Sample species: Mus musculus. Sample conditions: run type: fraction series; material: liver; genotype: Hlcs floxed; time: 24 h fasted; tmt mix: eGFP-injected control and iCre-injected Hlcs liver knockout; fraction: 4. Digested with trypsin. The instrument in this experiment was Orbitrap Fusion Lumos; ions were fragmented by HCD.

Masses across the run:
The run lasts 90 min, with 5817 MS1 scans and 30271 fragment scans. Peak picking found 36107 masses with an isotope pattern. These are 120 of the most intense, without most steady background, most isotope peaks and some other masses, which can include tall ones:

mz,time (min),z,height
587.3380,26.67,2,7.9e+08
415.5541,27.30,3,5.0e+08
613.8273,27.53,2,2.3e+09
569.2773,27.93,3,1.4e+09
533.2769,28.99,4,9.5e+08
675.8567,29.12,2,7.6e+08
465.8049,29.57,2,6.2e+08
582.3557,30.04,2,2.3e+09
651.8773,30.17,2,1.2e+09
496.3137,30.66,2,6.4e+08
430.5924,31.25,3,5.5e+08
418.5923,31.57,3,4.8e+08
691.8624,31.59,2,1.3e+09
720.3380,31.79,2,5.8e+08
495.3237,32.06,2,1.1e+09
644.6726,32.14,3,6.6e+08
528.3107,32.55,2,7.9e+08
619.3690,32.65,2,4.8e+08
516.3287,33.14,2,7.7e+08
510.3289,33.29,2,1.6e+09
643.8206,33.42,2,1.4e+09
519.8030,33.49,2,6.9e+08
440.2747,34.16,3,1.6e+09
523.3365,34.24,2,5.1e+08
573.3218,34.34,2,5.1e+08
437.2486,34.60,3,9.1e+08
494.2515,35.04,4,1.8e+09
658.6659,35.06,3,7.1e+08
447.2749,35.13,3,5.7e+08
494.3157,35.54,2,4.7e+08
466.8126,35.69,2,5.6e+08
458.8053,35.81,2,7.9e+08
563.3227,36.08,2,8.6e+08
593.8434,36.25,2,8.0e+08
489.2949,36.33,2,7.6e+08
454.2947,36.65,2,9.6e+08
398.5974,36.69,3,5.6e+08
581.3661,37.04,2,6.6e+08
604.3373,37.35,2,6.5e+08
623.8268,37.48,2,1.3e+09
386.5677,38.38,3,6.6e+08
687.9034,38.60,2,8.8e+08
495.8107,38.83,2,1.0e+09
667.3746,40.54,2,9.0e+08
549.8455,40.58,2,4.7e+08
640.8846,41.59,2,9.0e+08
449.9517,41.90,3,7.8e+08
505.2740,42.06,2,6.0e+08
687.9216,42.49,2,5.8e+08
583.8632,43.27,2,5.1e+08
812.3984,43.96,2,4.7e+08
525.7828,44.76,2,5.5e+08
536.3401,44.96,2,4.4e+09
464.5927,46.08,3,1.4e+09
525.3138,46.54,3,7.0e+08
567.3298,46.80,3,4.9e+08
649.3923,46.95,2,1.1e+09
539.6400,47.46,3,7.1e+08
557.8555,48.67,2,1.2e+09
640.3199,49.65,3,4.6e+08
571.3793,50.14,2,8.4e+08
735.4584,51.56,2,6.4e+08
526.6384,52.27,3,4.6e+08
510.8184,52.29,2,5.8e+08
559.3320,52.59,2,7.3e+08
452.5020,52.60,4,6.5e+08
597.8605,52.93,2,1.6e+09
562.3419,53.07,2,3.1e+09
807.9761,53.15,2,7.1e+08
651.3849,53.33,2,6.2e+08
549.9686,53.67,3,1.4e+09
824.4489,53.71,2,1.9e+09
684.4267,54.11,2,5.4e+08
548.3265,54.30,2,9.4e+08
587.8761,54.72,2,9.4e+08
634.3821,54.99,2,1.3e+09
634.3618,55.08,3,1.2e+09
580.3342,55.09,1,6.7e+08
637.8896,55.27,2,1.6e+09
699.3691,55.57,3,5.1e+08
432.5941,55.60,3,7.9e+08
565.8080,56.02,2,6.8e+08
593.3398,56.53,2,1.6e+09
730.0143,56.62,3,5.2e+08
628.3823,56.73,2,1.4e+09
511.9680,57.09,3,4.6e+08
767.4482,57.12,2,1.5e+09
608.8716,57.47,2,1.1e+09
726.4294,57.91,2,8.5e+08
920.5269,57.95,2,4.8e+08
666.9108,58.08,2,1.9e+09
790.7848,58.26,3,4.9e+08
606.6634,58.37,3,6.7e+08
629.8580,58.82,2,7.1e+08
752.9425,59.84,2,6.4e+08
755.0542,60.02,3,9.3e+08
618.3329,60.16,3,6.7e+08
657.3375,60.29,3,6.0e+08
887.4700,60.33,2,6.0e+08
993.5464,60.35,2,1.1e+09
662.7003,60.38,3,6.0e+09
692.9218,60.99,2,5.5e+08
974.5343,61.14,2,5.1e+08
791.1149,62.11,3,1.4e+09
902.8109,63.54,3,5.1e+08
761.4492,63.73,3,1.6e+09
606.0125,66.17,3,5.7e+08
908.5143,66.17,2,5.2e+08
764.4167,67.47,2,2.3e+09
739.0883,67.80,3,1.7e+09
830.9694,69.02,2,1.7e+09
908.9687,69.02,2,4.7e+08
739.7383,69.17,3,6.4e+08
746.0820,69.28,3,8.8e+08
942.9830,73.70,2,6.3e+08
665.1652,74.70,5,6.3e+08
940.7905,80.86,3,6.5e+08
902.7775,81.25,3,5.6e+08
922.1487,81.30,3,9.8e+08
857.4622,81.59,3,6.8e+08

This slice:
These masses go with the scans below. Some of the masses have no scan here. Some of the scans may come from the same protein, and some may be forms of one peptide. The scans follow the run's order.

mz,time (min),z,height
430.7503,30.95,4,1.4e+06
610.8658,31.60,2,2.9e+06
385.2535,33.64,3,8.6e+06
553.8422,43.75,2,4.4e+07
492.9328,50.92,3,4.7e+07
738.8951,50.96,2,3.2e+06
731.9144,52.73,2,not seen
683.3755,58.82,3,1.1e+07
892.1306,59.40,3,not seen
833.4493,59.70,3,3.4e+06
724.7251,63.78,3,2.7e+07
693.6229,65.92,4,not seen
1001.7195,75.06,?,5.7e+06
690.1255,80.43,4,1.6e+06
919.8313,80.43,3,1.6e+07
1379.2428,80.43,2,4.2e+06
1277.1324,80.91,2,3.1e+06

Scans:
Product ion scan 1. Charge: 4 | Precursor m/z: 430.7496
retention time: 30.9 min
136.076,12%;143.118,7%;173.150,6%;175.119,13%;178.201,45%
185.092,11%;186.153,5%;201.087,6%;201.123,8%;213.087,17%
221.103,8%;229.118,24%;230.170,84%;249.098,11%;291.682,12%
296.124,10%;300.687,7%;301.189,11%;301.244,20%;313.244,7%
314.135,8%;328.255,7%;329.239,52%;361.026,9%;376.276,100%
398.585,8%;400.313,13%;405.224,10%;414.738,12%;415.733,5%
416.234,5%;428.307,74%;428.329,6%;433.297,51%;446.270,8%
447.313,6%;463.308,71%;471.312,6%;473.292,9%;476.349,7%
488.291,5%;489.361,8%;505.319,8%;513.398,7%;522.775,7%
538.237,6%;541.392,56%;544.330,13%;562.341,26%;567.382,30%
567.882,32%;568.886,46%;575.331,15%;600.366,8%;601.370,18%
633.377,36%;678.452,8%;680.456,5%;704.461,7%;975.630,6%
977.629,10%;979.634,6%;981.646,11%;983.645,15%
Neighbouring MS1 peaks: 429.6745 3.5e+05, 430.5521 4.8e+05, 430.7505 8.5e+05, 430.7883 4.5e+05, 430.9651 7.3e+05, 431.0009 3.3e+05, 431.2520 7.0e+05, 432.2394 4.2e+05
Fragment ions:
230.170: cleaved tag
291.682: y3-18(2+)
296.124: PDT-18 internal
300.687: y3(2+)
301.244: a1
314.135: PDT internal
329.239: b1
376.276: y1
400.313: a2
415.733: y5(2+)
416.234: y5(2+) isotope
428.307: b2
463.308: y2
513.398: a3
541.392: b3
600.366: y3
678.452: b4
Sequence: [+229.1629]-VVLHPDTEHSK[+229.1629]
Probability: 0.99
Source protein: RNA-binding protein 28 (Rbm28, Q8CGC6)

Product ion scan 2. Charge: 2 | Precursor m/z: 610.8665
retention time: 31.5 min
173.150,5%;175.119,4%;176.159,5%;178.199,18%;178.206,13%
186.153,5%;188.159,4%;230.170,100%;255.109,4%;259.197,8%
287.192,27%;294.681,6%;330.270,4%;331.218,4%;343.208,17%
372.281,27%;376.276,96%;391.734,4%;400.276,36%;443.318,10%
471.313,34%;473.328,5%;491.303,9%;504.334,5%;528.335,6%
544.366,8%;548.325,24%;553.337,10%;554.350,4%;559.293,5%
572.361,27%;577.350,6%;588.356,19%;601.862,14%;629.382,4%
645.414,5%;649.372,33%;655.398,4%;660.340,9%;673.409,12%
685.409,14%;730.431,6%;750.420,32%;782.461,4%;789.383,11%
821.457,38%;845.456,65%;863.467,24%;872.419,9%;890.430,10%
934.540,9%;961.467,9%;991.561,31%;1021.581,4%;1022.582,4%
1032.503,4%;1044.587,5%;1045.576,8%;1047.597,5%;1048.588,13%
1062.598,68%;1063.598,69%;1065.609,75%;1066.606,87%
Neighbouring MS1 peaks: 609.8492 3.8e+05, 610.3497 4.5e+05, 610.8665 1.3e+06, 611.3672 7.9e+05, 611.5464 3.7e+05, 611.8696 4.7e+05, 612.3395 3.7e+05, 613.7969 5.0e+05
Fragment ions:
230.170: cleaved tag
259.197: a1
287.192: b1
372.281: a2
376.276: y1
400.276: b2
443.318: a3
471.313: b3
491.303: y2
544.366: a4
548.325: y3
554.350: b4-18
572.361: b4
601.862: prec-18(2+)
645.414: a5
649.372: y4
655.398: b5-18
673.409: b5
730.431: b6
750.420: y5
821.457: y6
845.456: b7
934.540: y7
Sequence: [+229.1629]-GLATTGDK[+229.1629]
Probability: 0.99
Source protein: Fructose-1,6-bisphosphatase 1 (Fbp1, Q9QXD6)

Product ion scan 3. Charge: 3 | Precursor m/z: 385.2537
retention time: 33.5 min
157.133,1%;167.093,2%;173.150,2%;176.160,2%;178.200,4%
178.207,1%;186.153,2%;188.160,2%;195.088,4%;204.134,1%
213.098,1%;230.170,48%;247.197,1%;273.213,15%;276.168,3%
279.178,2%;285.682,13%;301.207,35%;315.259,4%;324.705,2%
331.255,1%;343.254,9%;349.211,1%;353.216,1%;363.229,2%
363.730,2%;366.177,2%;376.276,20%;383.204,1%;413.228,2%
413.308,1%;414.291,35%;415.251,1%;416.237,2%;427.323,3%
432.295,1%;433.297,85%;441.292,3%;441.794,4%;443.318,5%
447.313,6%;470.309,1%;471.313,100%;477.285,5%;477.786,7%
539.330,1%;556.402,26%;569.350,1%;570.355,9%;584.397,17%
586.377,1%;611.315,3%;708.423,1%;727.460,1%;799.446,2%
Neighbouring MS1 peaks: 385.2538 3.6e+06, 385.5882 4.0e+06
Fragment ions:
167.093: HG-28 internal
195.088: HG internal
230.170: cleaved tag
273.213: a1
285.682: y3(2+)
301.207: b1
376.276: y1
414.291: b2
433.297: y2
443.318: a3
471.313: b3
556.402: a4
570.355: y3
584.397: b4
Sequence: [+229.1629]-ALGLHGK[+229.1629]
Probability: 0.99
Source protein: ATP-binding cassette sub-family D member 3 (Abcd3, P55096)

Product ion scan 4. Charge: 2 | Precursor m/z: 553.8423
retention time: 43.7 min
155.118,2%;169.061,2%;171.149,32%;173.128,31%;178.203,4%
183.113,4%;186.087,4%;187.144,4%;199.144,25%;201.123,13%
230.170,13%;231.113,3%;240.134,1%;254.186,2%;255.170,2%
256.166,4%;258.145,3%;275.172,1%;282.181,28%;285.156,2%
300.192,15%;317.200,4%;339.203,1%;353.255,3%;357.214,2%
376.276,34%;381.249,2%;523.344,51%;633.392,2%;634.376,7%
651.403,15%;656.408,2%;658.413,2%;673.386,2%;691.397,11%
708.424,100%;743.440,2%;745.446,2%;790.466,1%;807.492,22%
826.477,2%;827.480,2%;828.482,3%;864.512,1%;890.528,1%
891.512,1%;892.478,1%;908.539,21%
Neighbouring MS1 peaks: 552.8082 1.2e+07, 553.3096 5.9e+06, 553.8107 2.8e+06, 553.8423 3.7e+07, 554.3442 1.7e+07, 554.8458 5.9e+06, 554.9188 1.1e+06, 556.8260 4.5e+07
Fragment ions:
171.149: a2
173.128: VT-28 internal
183.113: VT-18 internal
186.087: GQ internal
199.144: b2
201.123: VT internal
230.170: cleaved tag
240.134: TVG-18 internal
258.145: TVG internal
282.181: b3-18
285.156: VGQ internal
300.192: b3
357.214: VTVG internal
376.276: y1
381.249: b4-18
523.344: y2
633.392: y3-18
634.376: y3-17
651.403: y3
691.397: y4-17
708.424: y4
790.466: y5-17
807.492: y5
890.528: y6-18
891.512: y6-17
908.539: y6
Sequence: VVTVGQFK[+229.1629]
Probability: 0.99
Source protein: Vacuolar protein sorting-associated protein 29 (Vps29, Q9QZ88)

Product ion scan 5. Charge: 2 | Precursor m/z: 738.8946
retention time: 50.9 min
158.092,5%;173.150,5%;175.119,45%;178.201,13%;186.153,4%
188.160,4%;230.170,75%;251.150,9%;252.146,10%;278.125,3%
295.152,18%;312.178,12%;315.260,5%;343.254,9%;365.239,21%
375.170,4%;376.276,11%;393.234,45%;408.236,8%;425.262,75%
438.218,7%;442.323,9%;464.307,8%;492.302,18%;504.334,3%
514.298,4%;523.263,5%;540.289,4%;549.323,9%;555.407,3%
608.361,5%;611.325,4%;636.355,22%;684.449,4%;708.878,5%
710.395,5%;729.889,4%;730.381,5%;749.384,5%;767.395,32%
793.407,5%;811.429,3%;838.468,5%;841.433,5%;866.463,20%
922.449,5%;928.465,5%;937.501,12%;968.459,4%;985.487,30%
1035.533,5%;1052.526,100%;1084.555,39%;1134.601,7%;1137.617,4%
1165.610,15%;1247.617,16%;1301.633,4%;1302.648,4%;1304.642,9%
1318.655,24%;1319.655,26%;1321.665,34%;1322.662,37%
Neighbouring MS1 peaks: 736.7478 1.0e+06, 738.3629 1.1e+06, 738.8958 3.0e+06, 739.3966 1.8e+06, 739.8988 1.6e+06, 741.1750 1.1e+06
Fragment ions:
158.092: y1-17
175.119: y1
230.170: cleaved tag
251.150: IH internal
295.152: y2-17
312.178: y2
365.239: a1
375.170: VGSM internal
393.234: b1
408.236: y3-17
425.262: y3
464.307: a2
492.302: b2
523.263: y4-17
540.289: y4
549.323: b3
608.361: a4
611.325: y5
636.355: b4
710.395: y6
729.889: prec-18(2+)
730.381: prec-17(2+)
749.384: b5-18
767.395: b5
838.468: a6
841.433: y7
866.463: b6
928.465: y8
937.501: b7
968.459: y9-17
985.487: y9
1052.526: b8
1084.555: y10
1137.617: a9
1165.610: b9
Sequence: [+229.1629]-YVGSMVADIHR
Probability: 0.99
Source protein: Fructose-1,6-bisphosphatase 1 (Fbp1, Q9QXD6)

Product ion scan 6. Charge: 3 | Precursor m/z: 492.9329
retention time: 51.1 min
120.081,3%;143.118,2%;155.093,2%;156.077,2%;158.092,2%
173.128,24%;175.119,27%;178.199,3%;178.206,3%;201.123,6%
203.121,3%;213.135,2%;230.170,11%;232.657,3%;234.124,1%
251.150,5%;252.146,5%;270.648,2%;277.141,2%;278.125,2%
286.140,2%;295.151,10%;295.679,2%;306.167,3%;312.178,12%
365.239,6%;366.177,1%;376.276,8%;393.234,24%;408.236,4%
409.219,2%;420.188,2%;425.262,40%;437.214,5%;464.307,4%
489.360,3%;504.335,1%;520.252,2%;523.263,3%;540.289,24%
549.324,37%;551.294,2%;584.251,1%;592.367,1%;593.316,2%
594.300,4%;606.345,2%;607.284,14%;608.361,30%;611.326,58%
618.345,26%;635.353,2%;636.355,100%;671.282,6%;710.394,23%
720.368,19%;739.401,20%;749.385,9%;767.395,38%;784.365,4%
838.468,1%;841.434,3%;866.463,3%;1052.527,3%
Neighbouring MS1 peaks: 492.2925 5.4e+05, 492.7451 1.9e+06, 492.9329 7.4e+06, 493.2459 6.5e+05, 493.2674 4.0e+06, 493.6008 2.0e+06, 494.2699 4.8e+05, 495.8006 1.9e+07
Same neutral mass as scan 5, in a different charge state and at about the same time. Shared peaks include scan 5's b8, y1, y2, y3, y4, y5, y6 and y7.
Fragment ions:
158.092: y1-17
175.119: y1
213.135: y3(2+)
230.170: cleaved tag
251.150: IH internal
270.648: y4(2+)
286.140: VAD internal
295.151: y2-17
306.167: y5(2+)
312.178: y2
365.239: a1
366.177: DIH internal
393.234: b1
408.236: y3-17
425.262: y3
437.214: ADIH internal
464.307: a2
523.263: y4-17
540.289: y4
549.324: b3
593.316: y5-18
594.300: y5-17
608.361: a4
611.326: y5
618.345: b4-18
636.355: b4
710.394: y6
739.401: a5
749.385: b5-18
767.395: b5
838.468: a6
841.434: y7
866.463: b6
1052.527: b8
Sequence: [+229.1629]-YVGSMVADIHR
Probability: 0.99
Source protein: Fructose-1,6-bisphosphatase 1 (Fbp1, Q9QXD6)

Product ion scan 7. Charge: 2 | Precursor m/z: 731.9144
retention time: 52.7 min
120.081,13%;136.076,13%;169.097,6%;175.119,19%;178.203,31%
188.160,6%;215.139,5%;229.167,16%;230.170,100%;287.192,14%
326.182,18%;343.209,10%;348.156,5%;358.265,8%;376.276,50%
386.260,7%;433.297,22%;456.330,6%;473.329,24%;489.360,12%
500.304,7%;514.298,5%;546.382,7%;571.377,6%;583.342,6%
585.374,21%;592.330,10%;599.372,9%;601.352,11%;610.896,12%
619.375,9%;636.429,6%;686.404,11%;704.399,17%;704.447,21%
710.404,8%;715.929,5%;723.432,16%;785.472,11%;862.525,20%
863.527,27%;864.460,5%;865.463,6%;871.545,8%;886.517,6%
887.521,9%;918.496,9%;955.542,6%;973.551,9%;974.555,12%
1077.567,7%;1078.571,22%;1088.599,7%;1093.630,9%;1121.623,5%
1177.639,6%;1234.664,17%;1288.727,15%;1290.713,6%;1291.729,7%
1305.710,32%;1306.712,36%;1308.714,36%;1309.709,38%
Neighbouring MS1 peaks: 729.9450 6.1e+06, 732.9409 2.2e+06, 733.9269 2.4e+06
Fragment ions:
120.081: imm F
175.119: y1
230.170: cleaved tag
287.192: b1
326.182: y3-17
343.209: y3
358.265: a2
386.260: b2
500.304: b4
571.377: a5
599.372: b5
686.404: b6
785.472: b7
864.460: y8
886.517: b8
955.542: b9-18
973.551: b9
1077.567: y11
Sequence: [+229.1629]-GVGGVSVTSFPAR
Probability: 0.99
Source protein: NIF3-like protein 1 (Nif3l1, Q9EQ80)

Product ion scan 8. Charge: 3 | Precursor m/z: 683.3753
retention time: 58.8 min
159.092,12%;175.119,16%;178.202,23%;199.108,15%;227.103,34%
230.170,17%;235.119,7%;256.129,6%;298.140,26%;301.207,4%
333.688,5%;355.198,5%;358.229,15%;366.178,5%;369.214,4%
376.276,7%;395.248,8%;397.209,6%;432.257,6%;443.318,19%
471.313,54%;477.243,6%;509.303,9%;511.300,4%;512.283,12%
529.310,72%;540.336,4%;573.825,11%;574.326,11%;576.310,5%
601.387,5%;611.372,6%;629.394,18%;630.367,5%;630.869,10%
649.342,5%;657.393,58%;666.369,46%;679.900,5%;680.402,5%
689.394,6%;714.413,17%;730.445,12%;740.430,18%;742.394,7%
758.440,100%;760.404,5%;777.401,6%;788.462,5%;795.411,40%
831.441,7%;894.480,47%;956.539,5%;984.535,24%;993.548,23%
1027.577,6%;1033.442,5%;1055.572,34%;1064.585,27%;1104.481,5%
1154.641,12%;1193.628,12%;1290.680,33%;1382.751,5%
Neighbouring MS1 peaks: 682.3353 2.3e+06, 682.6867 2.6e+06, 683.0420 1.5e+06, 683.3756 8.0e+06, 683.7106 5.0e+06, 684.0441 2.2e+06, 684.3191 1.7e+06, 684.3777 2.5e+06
Fragment ions:
159.092: imm W
175.119: y1
199.108: TP internal
227.103: PE internal
230.170: cleaved tag
235.119: HP internal
256.129: PSA internal
298.140: PEA internal
301.207: b1
333.688: y6(2+)
355.198: PSAV internal
358.229: b2
366.178: VEH internal
397.209: PEAV internal
432.257: y4
443.318: a3
471.313: b3
511.300: y5-18
512.283: y5-17
529.310: y5
629.394: a4
649.342: y6-17
657.393: b4
666.369: y6
730.445: a5
740.430: b5-18
758.440: b5
760.404: b12(2+)
777.401: y7-18
795.411: y7
894.480: y8
956.539: a7
984.535: b7
993.548: y9
1027.577: a8
1055.572: b8
1064.585: y10
1154.641: b9
1193.628: y11
1290.680: y12
1382.751: b11
Sequence: [+229.1629]-AGLWTPEAVVEHPSAVR
Probability: 0.99
Source protein: S-methylmethionine--homocysteine S-methyltransferase BHMT2 (Bhmt2, Q91WS4)
Probable second peptide in the scan: [+229.1629]-K[+229.1629]SDIDEIVLVGGSTR/3 at m/z 683.06, with y5 477.243, y6 576.310, y7 689.394, y8 788.462

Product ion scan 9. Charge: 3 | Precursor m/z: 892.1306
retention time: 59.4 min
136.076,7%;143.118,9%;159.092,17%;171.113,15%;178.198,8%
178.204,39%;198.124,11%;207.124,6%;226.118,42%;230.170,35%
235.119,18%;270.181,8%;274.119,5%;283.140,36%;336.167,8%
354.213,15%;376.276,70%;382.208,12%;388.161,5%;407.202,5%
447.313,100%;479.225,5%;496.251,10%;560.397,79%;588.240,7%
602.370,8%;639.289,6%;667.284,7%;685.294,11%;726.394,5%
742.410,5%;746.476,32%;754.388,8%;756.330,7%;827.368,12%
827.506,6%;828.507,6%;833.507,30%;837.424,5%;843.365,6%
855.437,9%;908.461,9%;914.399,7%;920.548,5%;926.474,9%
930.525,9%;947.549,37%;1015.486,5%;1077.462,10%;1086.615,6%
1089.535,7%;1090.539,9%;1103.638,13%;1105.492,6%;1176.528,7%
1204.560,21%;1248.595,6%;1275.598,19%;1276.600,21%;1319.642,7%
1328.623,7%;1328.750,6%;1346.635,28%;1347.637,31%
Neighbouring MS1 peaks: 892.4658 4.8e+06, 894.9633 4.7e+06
Fragment ions:
136.076: imm Y
143.118: a2
159.092: imm W
171.113: b2
198.124: PQ-28 internal
207.124: PH-28 internal
226.118: PQ internal
230.170: cleaved tag
235.119: PH internal
270.181: b3
274.119: SW internal
283.140: PQG internal
336.167: PHT internal
376.276: y1
382.208: PQGV internal
388.161: NSW internal
407.202: PHTA internal
447.313: y2
496.251: PQGVN internal
560.397: y3
685.294: PHTAYD internal
726.394: a7
746.476: y4
754.388: b7
833.507: y5
837.424: b8-18
855.437: b8
908.461: b9-18
926.474: b9
930.525: y6-17
947.549: y6
1086.615: y8-17
1089.535: b10
1090.539: b10 isotope
1103.638: y8
1204.560: b11
1275.598: b12
1276.600: b12 isotope
1328.623: b13-18
1328.750: y10
1346.635: b13
1347.637: b13 isotope
Sequence: VAVYSPHTAYDAAPQGVNSWLAK[+229.1629]
Probability: 0.99
Source protein: NIF3-like protein 1 (Nif3l1, Q9EQ80)

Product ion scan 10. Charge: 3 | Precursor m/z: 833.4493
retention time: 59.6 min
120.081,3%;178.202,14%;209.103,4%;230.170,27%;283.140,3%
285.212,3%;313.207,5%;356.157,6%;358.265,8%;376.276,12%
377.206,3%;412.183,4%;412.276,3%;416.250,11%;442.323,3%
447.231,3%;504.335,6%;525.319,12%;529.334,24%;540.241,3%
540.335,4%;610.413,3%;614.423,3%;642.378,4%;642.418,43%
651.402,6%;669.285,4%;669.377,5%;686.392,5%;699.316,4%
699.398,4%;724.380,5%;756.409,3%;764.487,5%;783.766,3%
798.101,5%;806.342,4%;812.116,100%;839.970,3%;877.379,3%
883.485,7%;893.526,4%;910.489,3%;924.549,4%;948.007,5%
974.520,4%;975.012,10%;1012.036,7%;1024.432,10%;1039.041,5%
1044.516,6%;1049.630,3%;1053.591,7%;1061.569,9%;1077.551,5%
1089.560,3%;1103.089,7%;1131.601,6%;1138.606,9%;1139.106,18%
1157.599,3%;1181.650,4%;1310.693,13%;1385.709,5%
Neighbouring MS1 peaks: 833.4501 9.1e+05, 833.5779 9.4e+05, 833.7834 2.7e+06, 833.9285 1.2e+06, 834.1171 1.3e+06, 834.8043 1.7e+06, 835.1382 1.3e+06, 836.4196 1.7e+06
Fragment ions:
120.081: imm F
230.170: cleaved tag
358.265: y1-18
376.276: y1
377.206: b1
412.276: b2-64
504.335: y2
525.319: y6(2+)
540.335: b3-64
651.402: y3
669.377: b4-64
756.409: b5-64
764.487: y4
812.116: prec-64(3+)
839.970: y13(2+)
883.485: y14(2+)
893.526: y5
948.007: y15(2+)
1012.036: y16(2+)
1044.516: b9-64
1049.630: y6
1061.569: y17(2+)
1157.599: b10-64
1385.709: b12-64
Sequence: [+229.1629]-M[+15.9949]VQESSSGGLLDRELFQK[+229.1629]
Probability: 0.99
Source protein: Glutaminase liver isoform, mitochondrial (Gls2, Q571F8)

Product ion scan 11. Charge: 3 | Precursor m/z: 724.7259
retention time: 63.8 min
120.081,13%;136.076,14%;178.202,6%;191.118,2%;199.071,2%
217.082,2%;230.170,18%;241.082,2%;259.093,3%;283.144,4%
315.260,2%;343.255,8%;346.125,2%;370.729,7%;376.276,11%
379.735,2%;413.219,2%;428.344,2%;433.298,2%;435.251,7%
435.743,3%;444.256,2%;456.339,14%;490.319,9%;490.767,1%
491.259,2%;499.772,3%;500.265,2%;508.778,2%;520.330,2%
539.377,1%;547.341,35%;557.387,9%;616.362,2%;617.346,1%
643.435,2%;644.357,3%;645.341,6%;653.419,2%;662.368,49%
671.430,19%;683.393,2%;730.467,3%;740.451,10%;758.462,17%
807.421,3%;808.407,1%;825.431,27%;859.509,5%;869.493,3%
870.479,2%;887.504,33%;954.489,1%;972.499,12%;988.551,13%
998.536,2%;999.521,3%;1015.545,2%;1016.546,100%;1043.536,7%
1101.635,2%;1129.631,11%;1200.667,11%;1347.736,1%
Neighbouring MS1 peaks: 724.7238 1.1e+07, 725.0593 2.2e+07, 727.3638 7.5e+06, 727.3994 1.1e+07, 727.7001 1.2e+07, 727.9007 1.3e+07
Fragment ions:
120.081: imm F
136.076: imm Y
199.071: SE-18 internal
217.082: SE internal
230.170: cleaved tag
241.082: EE-18 internal
259.093: EE internal
315.260: a1
343.255: b1
346.125: SEE internal
376.276: y1
413.219: y5(2+)
428.344: a2
456.339: b2
490.319: y2
539.377: b3-18
547.341: y3
557.387: b3
643.435: a4
644.357: y4-18
645.341: y4-17
653.419: b4-18
662.368: y4
671.430: b4
730.467: a5
740.451: b5-18
758.462: b5
825.431: y5
859.509: a6
869.493: b6-18
870.479: b6-17
887.504: b6
972.499: y6
988.551: a7
998.536: b7-18
999.521: b7-17
1016.546: b7
1043.536: y7
1101.635: a8
1129.631: b8
1200.667: b9
1347.736: b10
Sequence: [+229.1629]-LITNSEEIAFYN[+0.9840]GNK[+229.1629]
Probability: 0.99
Source protein: ATP-binding cassette sub-family D member 3 (Abcd3, P55096)

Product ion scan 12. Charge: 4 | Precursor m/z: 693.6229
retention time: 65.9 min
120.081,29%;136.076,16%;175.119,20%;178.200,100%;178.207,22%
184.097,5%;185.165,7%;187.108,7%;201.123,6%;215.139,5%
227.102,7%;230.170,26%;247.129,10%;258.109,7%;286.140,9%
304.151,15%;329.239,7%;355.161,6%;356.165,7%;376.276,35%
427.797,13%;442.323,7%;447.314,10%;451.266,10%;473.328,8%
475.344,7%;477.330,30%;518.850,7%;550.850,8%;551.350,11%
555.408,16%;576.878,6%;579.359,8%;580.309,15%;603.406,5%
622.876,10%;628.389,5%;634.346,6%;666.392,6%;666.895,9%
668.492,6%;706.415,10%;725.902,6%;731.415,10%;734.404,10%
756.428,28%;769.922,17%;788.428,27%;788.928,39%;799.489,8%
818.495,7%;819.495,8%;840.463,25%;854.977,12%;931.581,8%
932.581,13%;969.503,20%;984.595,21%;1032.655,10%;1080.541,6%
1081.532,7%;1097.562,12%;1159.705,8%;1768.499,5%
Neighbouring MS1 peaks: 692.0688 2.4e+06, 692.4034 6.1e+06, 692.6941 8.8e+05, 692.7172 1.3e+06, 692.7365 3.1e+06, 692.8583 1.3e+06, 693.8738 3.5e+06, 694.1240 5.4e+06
Fragment ions:
120.081: imm F
136.076: imm Y
175.119: y1
230.170: cleaved tag
427.797: b4(2+)
451.266: y3
477.330: b5(2+)
550.850: b6(2+)
551.350: b6(2+) isotope
579.359: b7(2+)
580.309: y4
622.876: b8(2+)
666.392: b9(2+)
666.895: b9(2+) isotope
788.428: b11(2+)
788.928: b11(2+) isotope
840.463: y6
969.503: y7
1080.541: y8-17
1097.562: y8
Sequence: [+229.1629]-K[+229.1629]APVVM[+15.9949]GSSEDVQEFLEIYR
Probability: 0.99
Source protein: Fructose-1,6-bisphosphatase 1 (Fbp1, Q9QXD6)

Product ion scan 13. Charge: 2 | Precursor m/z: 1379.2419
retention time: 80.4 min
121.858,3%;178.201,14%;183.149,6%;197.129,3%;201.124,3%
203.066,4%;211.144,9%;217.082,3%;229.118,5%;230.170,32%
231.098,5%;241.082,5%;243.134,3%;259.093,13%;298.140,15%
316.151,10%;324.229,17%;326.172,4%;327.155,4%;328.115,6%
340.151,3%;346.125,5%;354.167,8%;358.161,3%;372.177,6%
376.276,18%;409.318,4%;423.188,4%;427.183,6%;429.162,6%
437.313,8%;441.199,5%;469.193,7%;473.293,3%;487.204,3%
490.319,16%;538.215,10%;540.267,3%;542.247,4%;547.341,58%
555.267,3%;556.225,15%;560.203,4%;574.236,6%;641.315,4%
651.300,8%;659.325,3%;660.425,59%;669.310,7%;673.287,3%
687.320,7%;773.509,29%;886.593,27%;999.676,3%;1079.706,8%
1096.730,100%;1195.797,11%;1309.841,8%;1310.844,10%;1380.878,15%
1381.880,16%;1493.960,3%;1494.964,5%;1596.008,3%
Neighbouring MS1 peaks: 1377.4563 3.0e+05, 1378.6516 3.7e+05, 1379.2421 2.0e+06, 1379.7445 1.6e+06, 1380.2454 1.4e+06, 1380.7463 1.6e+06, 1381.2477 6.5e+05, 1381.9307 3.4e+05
Fragment ions:
183.149: PI-28 internal
197.129: VP internal
201.124: SL internal
203.066: DS internal
211.144: PI internal
217.082: TD internal
229.118: LD internal
230.170: cleaved tag
231.098: a2
241.082: b2-18
243.134: EL internal
259.093: b2
298.140: LDS-18 internal
316.151: LDS internal
324.229: PIL internal
328.115: TDE-18 internal
340.151: ELD-18 internal
346.125: TDE internal
354.167: b3-18
358.161: ELD internal
372.177: b3
376.276: y1
437.313: PILI internal
469.193: b4-18
473.293: y2-17
487.204: b4
490.319: y2
547.341: y3
556.225: b5-18
574.236: b5
659.325: a6
660.425: y4
669.310: b6-18
687.320: b6
773.509: y5
886.593: y6
999.676: y7
1079.706: y8-17
1096.730: y8
1195.797: y9
1309.841: y10
1310.844: y10 isotope
1380.878: y11
1381.880: y11 isotope
1493.960: y12
1494.964: y12 isotope
Sequence: EELDSLMTDETIANVPILILGNK[+229.1629]
Probability: 0.99
Source protein: Small COPII coat GTPase SAR1B (Sar1b, Q9CQC9)

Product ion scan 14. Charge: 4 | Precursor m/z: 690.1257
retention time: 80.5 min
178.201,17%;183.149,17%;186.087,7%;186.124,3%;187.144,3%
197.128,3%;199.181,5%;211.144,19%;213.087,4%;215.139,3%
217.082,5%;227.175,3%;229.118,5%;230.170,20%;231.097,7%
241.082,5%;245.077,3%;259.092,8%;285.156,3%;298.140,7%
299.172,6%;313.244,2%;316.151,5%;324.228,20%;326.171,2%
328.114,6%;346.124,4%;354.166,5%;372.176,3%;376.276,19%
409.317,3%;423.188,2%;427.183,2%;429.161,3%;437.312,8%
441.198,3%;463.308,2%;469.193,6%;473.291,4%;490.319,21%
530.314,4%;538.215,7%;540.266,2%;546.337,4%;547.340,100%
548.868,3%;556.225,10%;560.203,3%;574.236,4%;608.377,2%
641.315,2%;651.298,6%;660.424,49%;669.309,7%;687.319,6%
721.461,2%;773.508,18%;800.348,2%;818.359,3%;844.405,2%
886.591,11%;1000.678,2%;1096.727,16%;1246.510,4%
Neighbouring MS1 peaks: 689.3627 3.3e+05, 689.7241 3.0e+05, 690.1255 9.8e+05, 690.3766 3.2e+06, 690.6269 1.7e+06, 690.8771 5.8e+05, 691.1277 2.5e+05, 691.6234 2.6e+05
Same neutral mass as scan 13, in a different charge state and at about the same time. Recurring here: that scan's b6, y1, y2, y3, y4, y5, y6 and y8.
Fragment ions:
183.149: PI-28 internal
186.087: AN internal
187.144: TI-28 internal
197.128: VP internal
199.181: IL-28 internal
211.144: PI internal
215.139: TI internal
217.082: TD internal
227.175: IL internal
229.118: LD internal
230.170: cleaved tag
231.097: a2
241.082: b2-18
245.077: DE internal
259.092: b2
285.156: ANV internal
298.140: LDS-18 internal
299.172: IAN internal
316.151: LDS internal
324.228: PIL internal
328.114: TDE-18 internal
346.124: TDE internal
354.166: b3-18
372.176: b3
376.276: y1
437.312: PILI internal
469.193: b4-18
473.291: y2-17
490.319: y2
530.314: y3-17
547.340: y3
548.868: y8(2+)
556.225: b5-18
574.236: b5
660.424: y4
669.309: b6-18
687.319: b6
773.508: y5
800.348: b7-18
818.359: b7
886.591: y6
1096.727: y8
1246.510: b11-18
Sequence: EELDSLMTDETIANVPILILGNK[+229.1629]
Probability: 0.99
Source protein: Small COPII coat GTPase SAR1B (Sar1b, Q9CQC9)

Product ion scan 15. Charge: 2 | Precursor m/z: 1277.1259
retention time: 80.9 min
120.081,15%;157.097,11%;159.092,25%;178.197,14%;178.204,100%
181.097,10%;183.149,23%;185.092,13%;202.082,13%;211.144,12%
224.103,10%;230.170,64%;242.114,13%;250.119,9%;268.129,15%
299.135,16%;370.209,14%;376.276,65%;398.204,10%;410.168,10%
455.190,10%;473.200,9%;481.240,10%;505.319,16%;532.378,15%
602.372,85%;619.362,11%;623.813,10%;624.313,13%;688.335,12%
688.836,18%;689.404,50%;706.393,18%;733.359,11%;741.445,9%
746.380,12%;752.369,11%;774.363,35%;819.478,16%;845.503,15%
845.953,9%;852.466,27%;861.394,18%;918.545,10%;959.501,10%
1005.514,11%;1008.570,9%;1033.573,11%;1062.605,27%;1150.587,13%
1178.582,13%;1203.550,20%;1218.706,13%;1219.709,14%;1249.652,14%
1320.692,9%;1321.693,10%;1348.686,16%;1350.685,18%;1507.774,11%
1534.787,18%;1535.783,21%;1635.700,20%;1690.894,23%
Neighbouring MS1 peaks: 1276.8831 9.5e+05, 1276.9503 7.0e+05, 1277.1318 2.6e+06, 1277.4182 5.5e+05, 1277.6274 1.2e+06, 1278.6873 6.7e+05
Fragment ions:
159.092: imm W
202.082: SGG internal
230.170: cleaved tag
376.276: y1
505.319: y2
619.362: y4
706.393: y5
733.359: y11(2+)
774.363: b5
819.478: y6
861.394: b6
918.545: y7
1033.573: y8
1203.550: b9
1350.685: y10
1635.700: b12
Sequence: [+229.1629]-EGGWDSVQDWMDVLSGGEK[+229.1629]
Probability: 0.99
Source protein: ATP-binding cassette sub-family D member 3 (Abcd3, P55096)

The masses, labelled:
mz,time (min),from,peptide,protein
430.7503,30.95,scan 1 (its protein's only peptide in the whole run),[+229.1629]-VVLHPDTEHSK[+229.1629],Rbm28 (rests on one peptide)
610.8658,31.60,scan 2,[+229.1629]-GLATTGDK[+229.1629],Fbp1
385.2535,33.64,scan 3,[+229.1629]-ALGLHGK[+229.1629],Abcd3
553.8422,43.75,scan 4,VVTVGQFK[+229.1629],Vps29
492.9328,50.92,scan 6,[+229.1629]-YVGSMVADIHR,Fbp1
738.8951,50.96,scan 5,[+229.1629]-YVGSMVADIHR,Fbp1
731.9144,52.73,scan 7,[+229.1629]-GVGGVSVTSFPAR,Nif3l1
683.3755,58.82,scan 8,[+229.1629]-AGLWTPEAVVEHPSAVR,Bhmt2
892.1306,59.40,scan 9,VAVYSPHTAYDAAPQGVNSWLAK[+229.1629],Nif3l1
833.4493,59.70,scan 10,[+229.1629]-M[+15.9949]VQESSSGGLLDRELFQK[+229.1629],Gls2
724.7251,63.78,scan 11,[+229.1629]-LITNSEEIAFYN[+0.9840]GNK[+229.1629],Abcd3
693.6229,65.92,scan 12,[+229.1629]-K[+229.1629]APVVM[+15.9949]GSSEDVQEFLEIYR,Fbp1
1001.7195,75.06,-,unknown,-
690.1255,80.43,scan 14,EELDSLMTDETIANVPILILGNK[+229.1629],Sar1b
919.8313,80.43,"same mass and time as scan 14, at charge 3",EELDSLMTDETIANVPILILGNK[+229.1629],Sar1b
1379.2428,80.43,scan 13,EELDSLMTDETIANVPILILGNK[+229.1629],Sar1b
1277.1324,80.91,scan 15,[+229.1629]-EGGWDSVQDWMDVLSGGEK[+229.1629],Abcd3

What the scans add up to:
- Scans 2, 5, 6 and 12: 3 peptides of Fructose-1,6-bisphosphatase 1 (Fbp1, Q9QXD6). These scans cover residues 245-255, 294-301 and 314-333 of its 338 residues.
- Scans 3, 11 and 15: 3 peptides of ATP-binding cassette sub-family D member 3 (Abcd3, P55096). These scans cover residues 32-38, 272-286 and 558-576 of its 659 residues.
- Scans 7 and 9: 2 peptides of NIF3-like protein 1 (Nif3l1, Q9EQ80). These scans cover residues 120-142 and 187-199 of its 376 residues.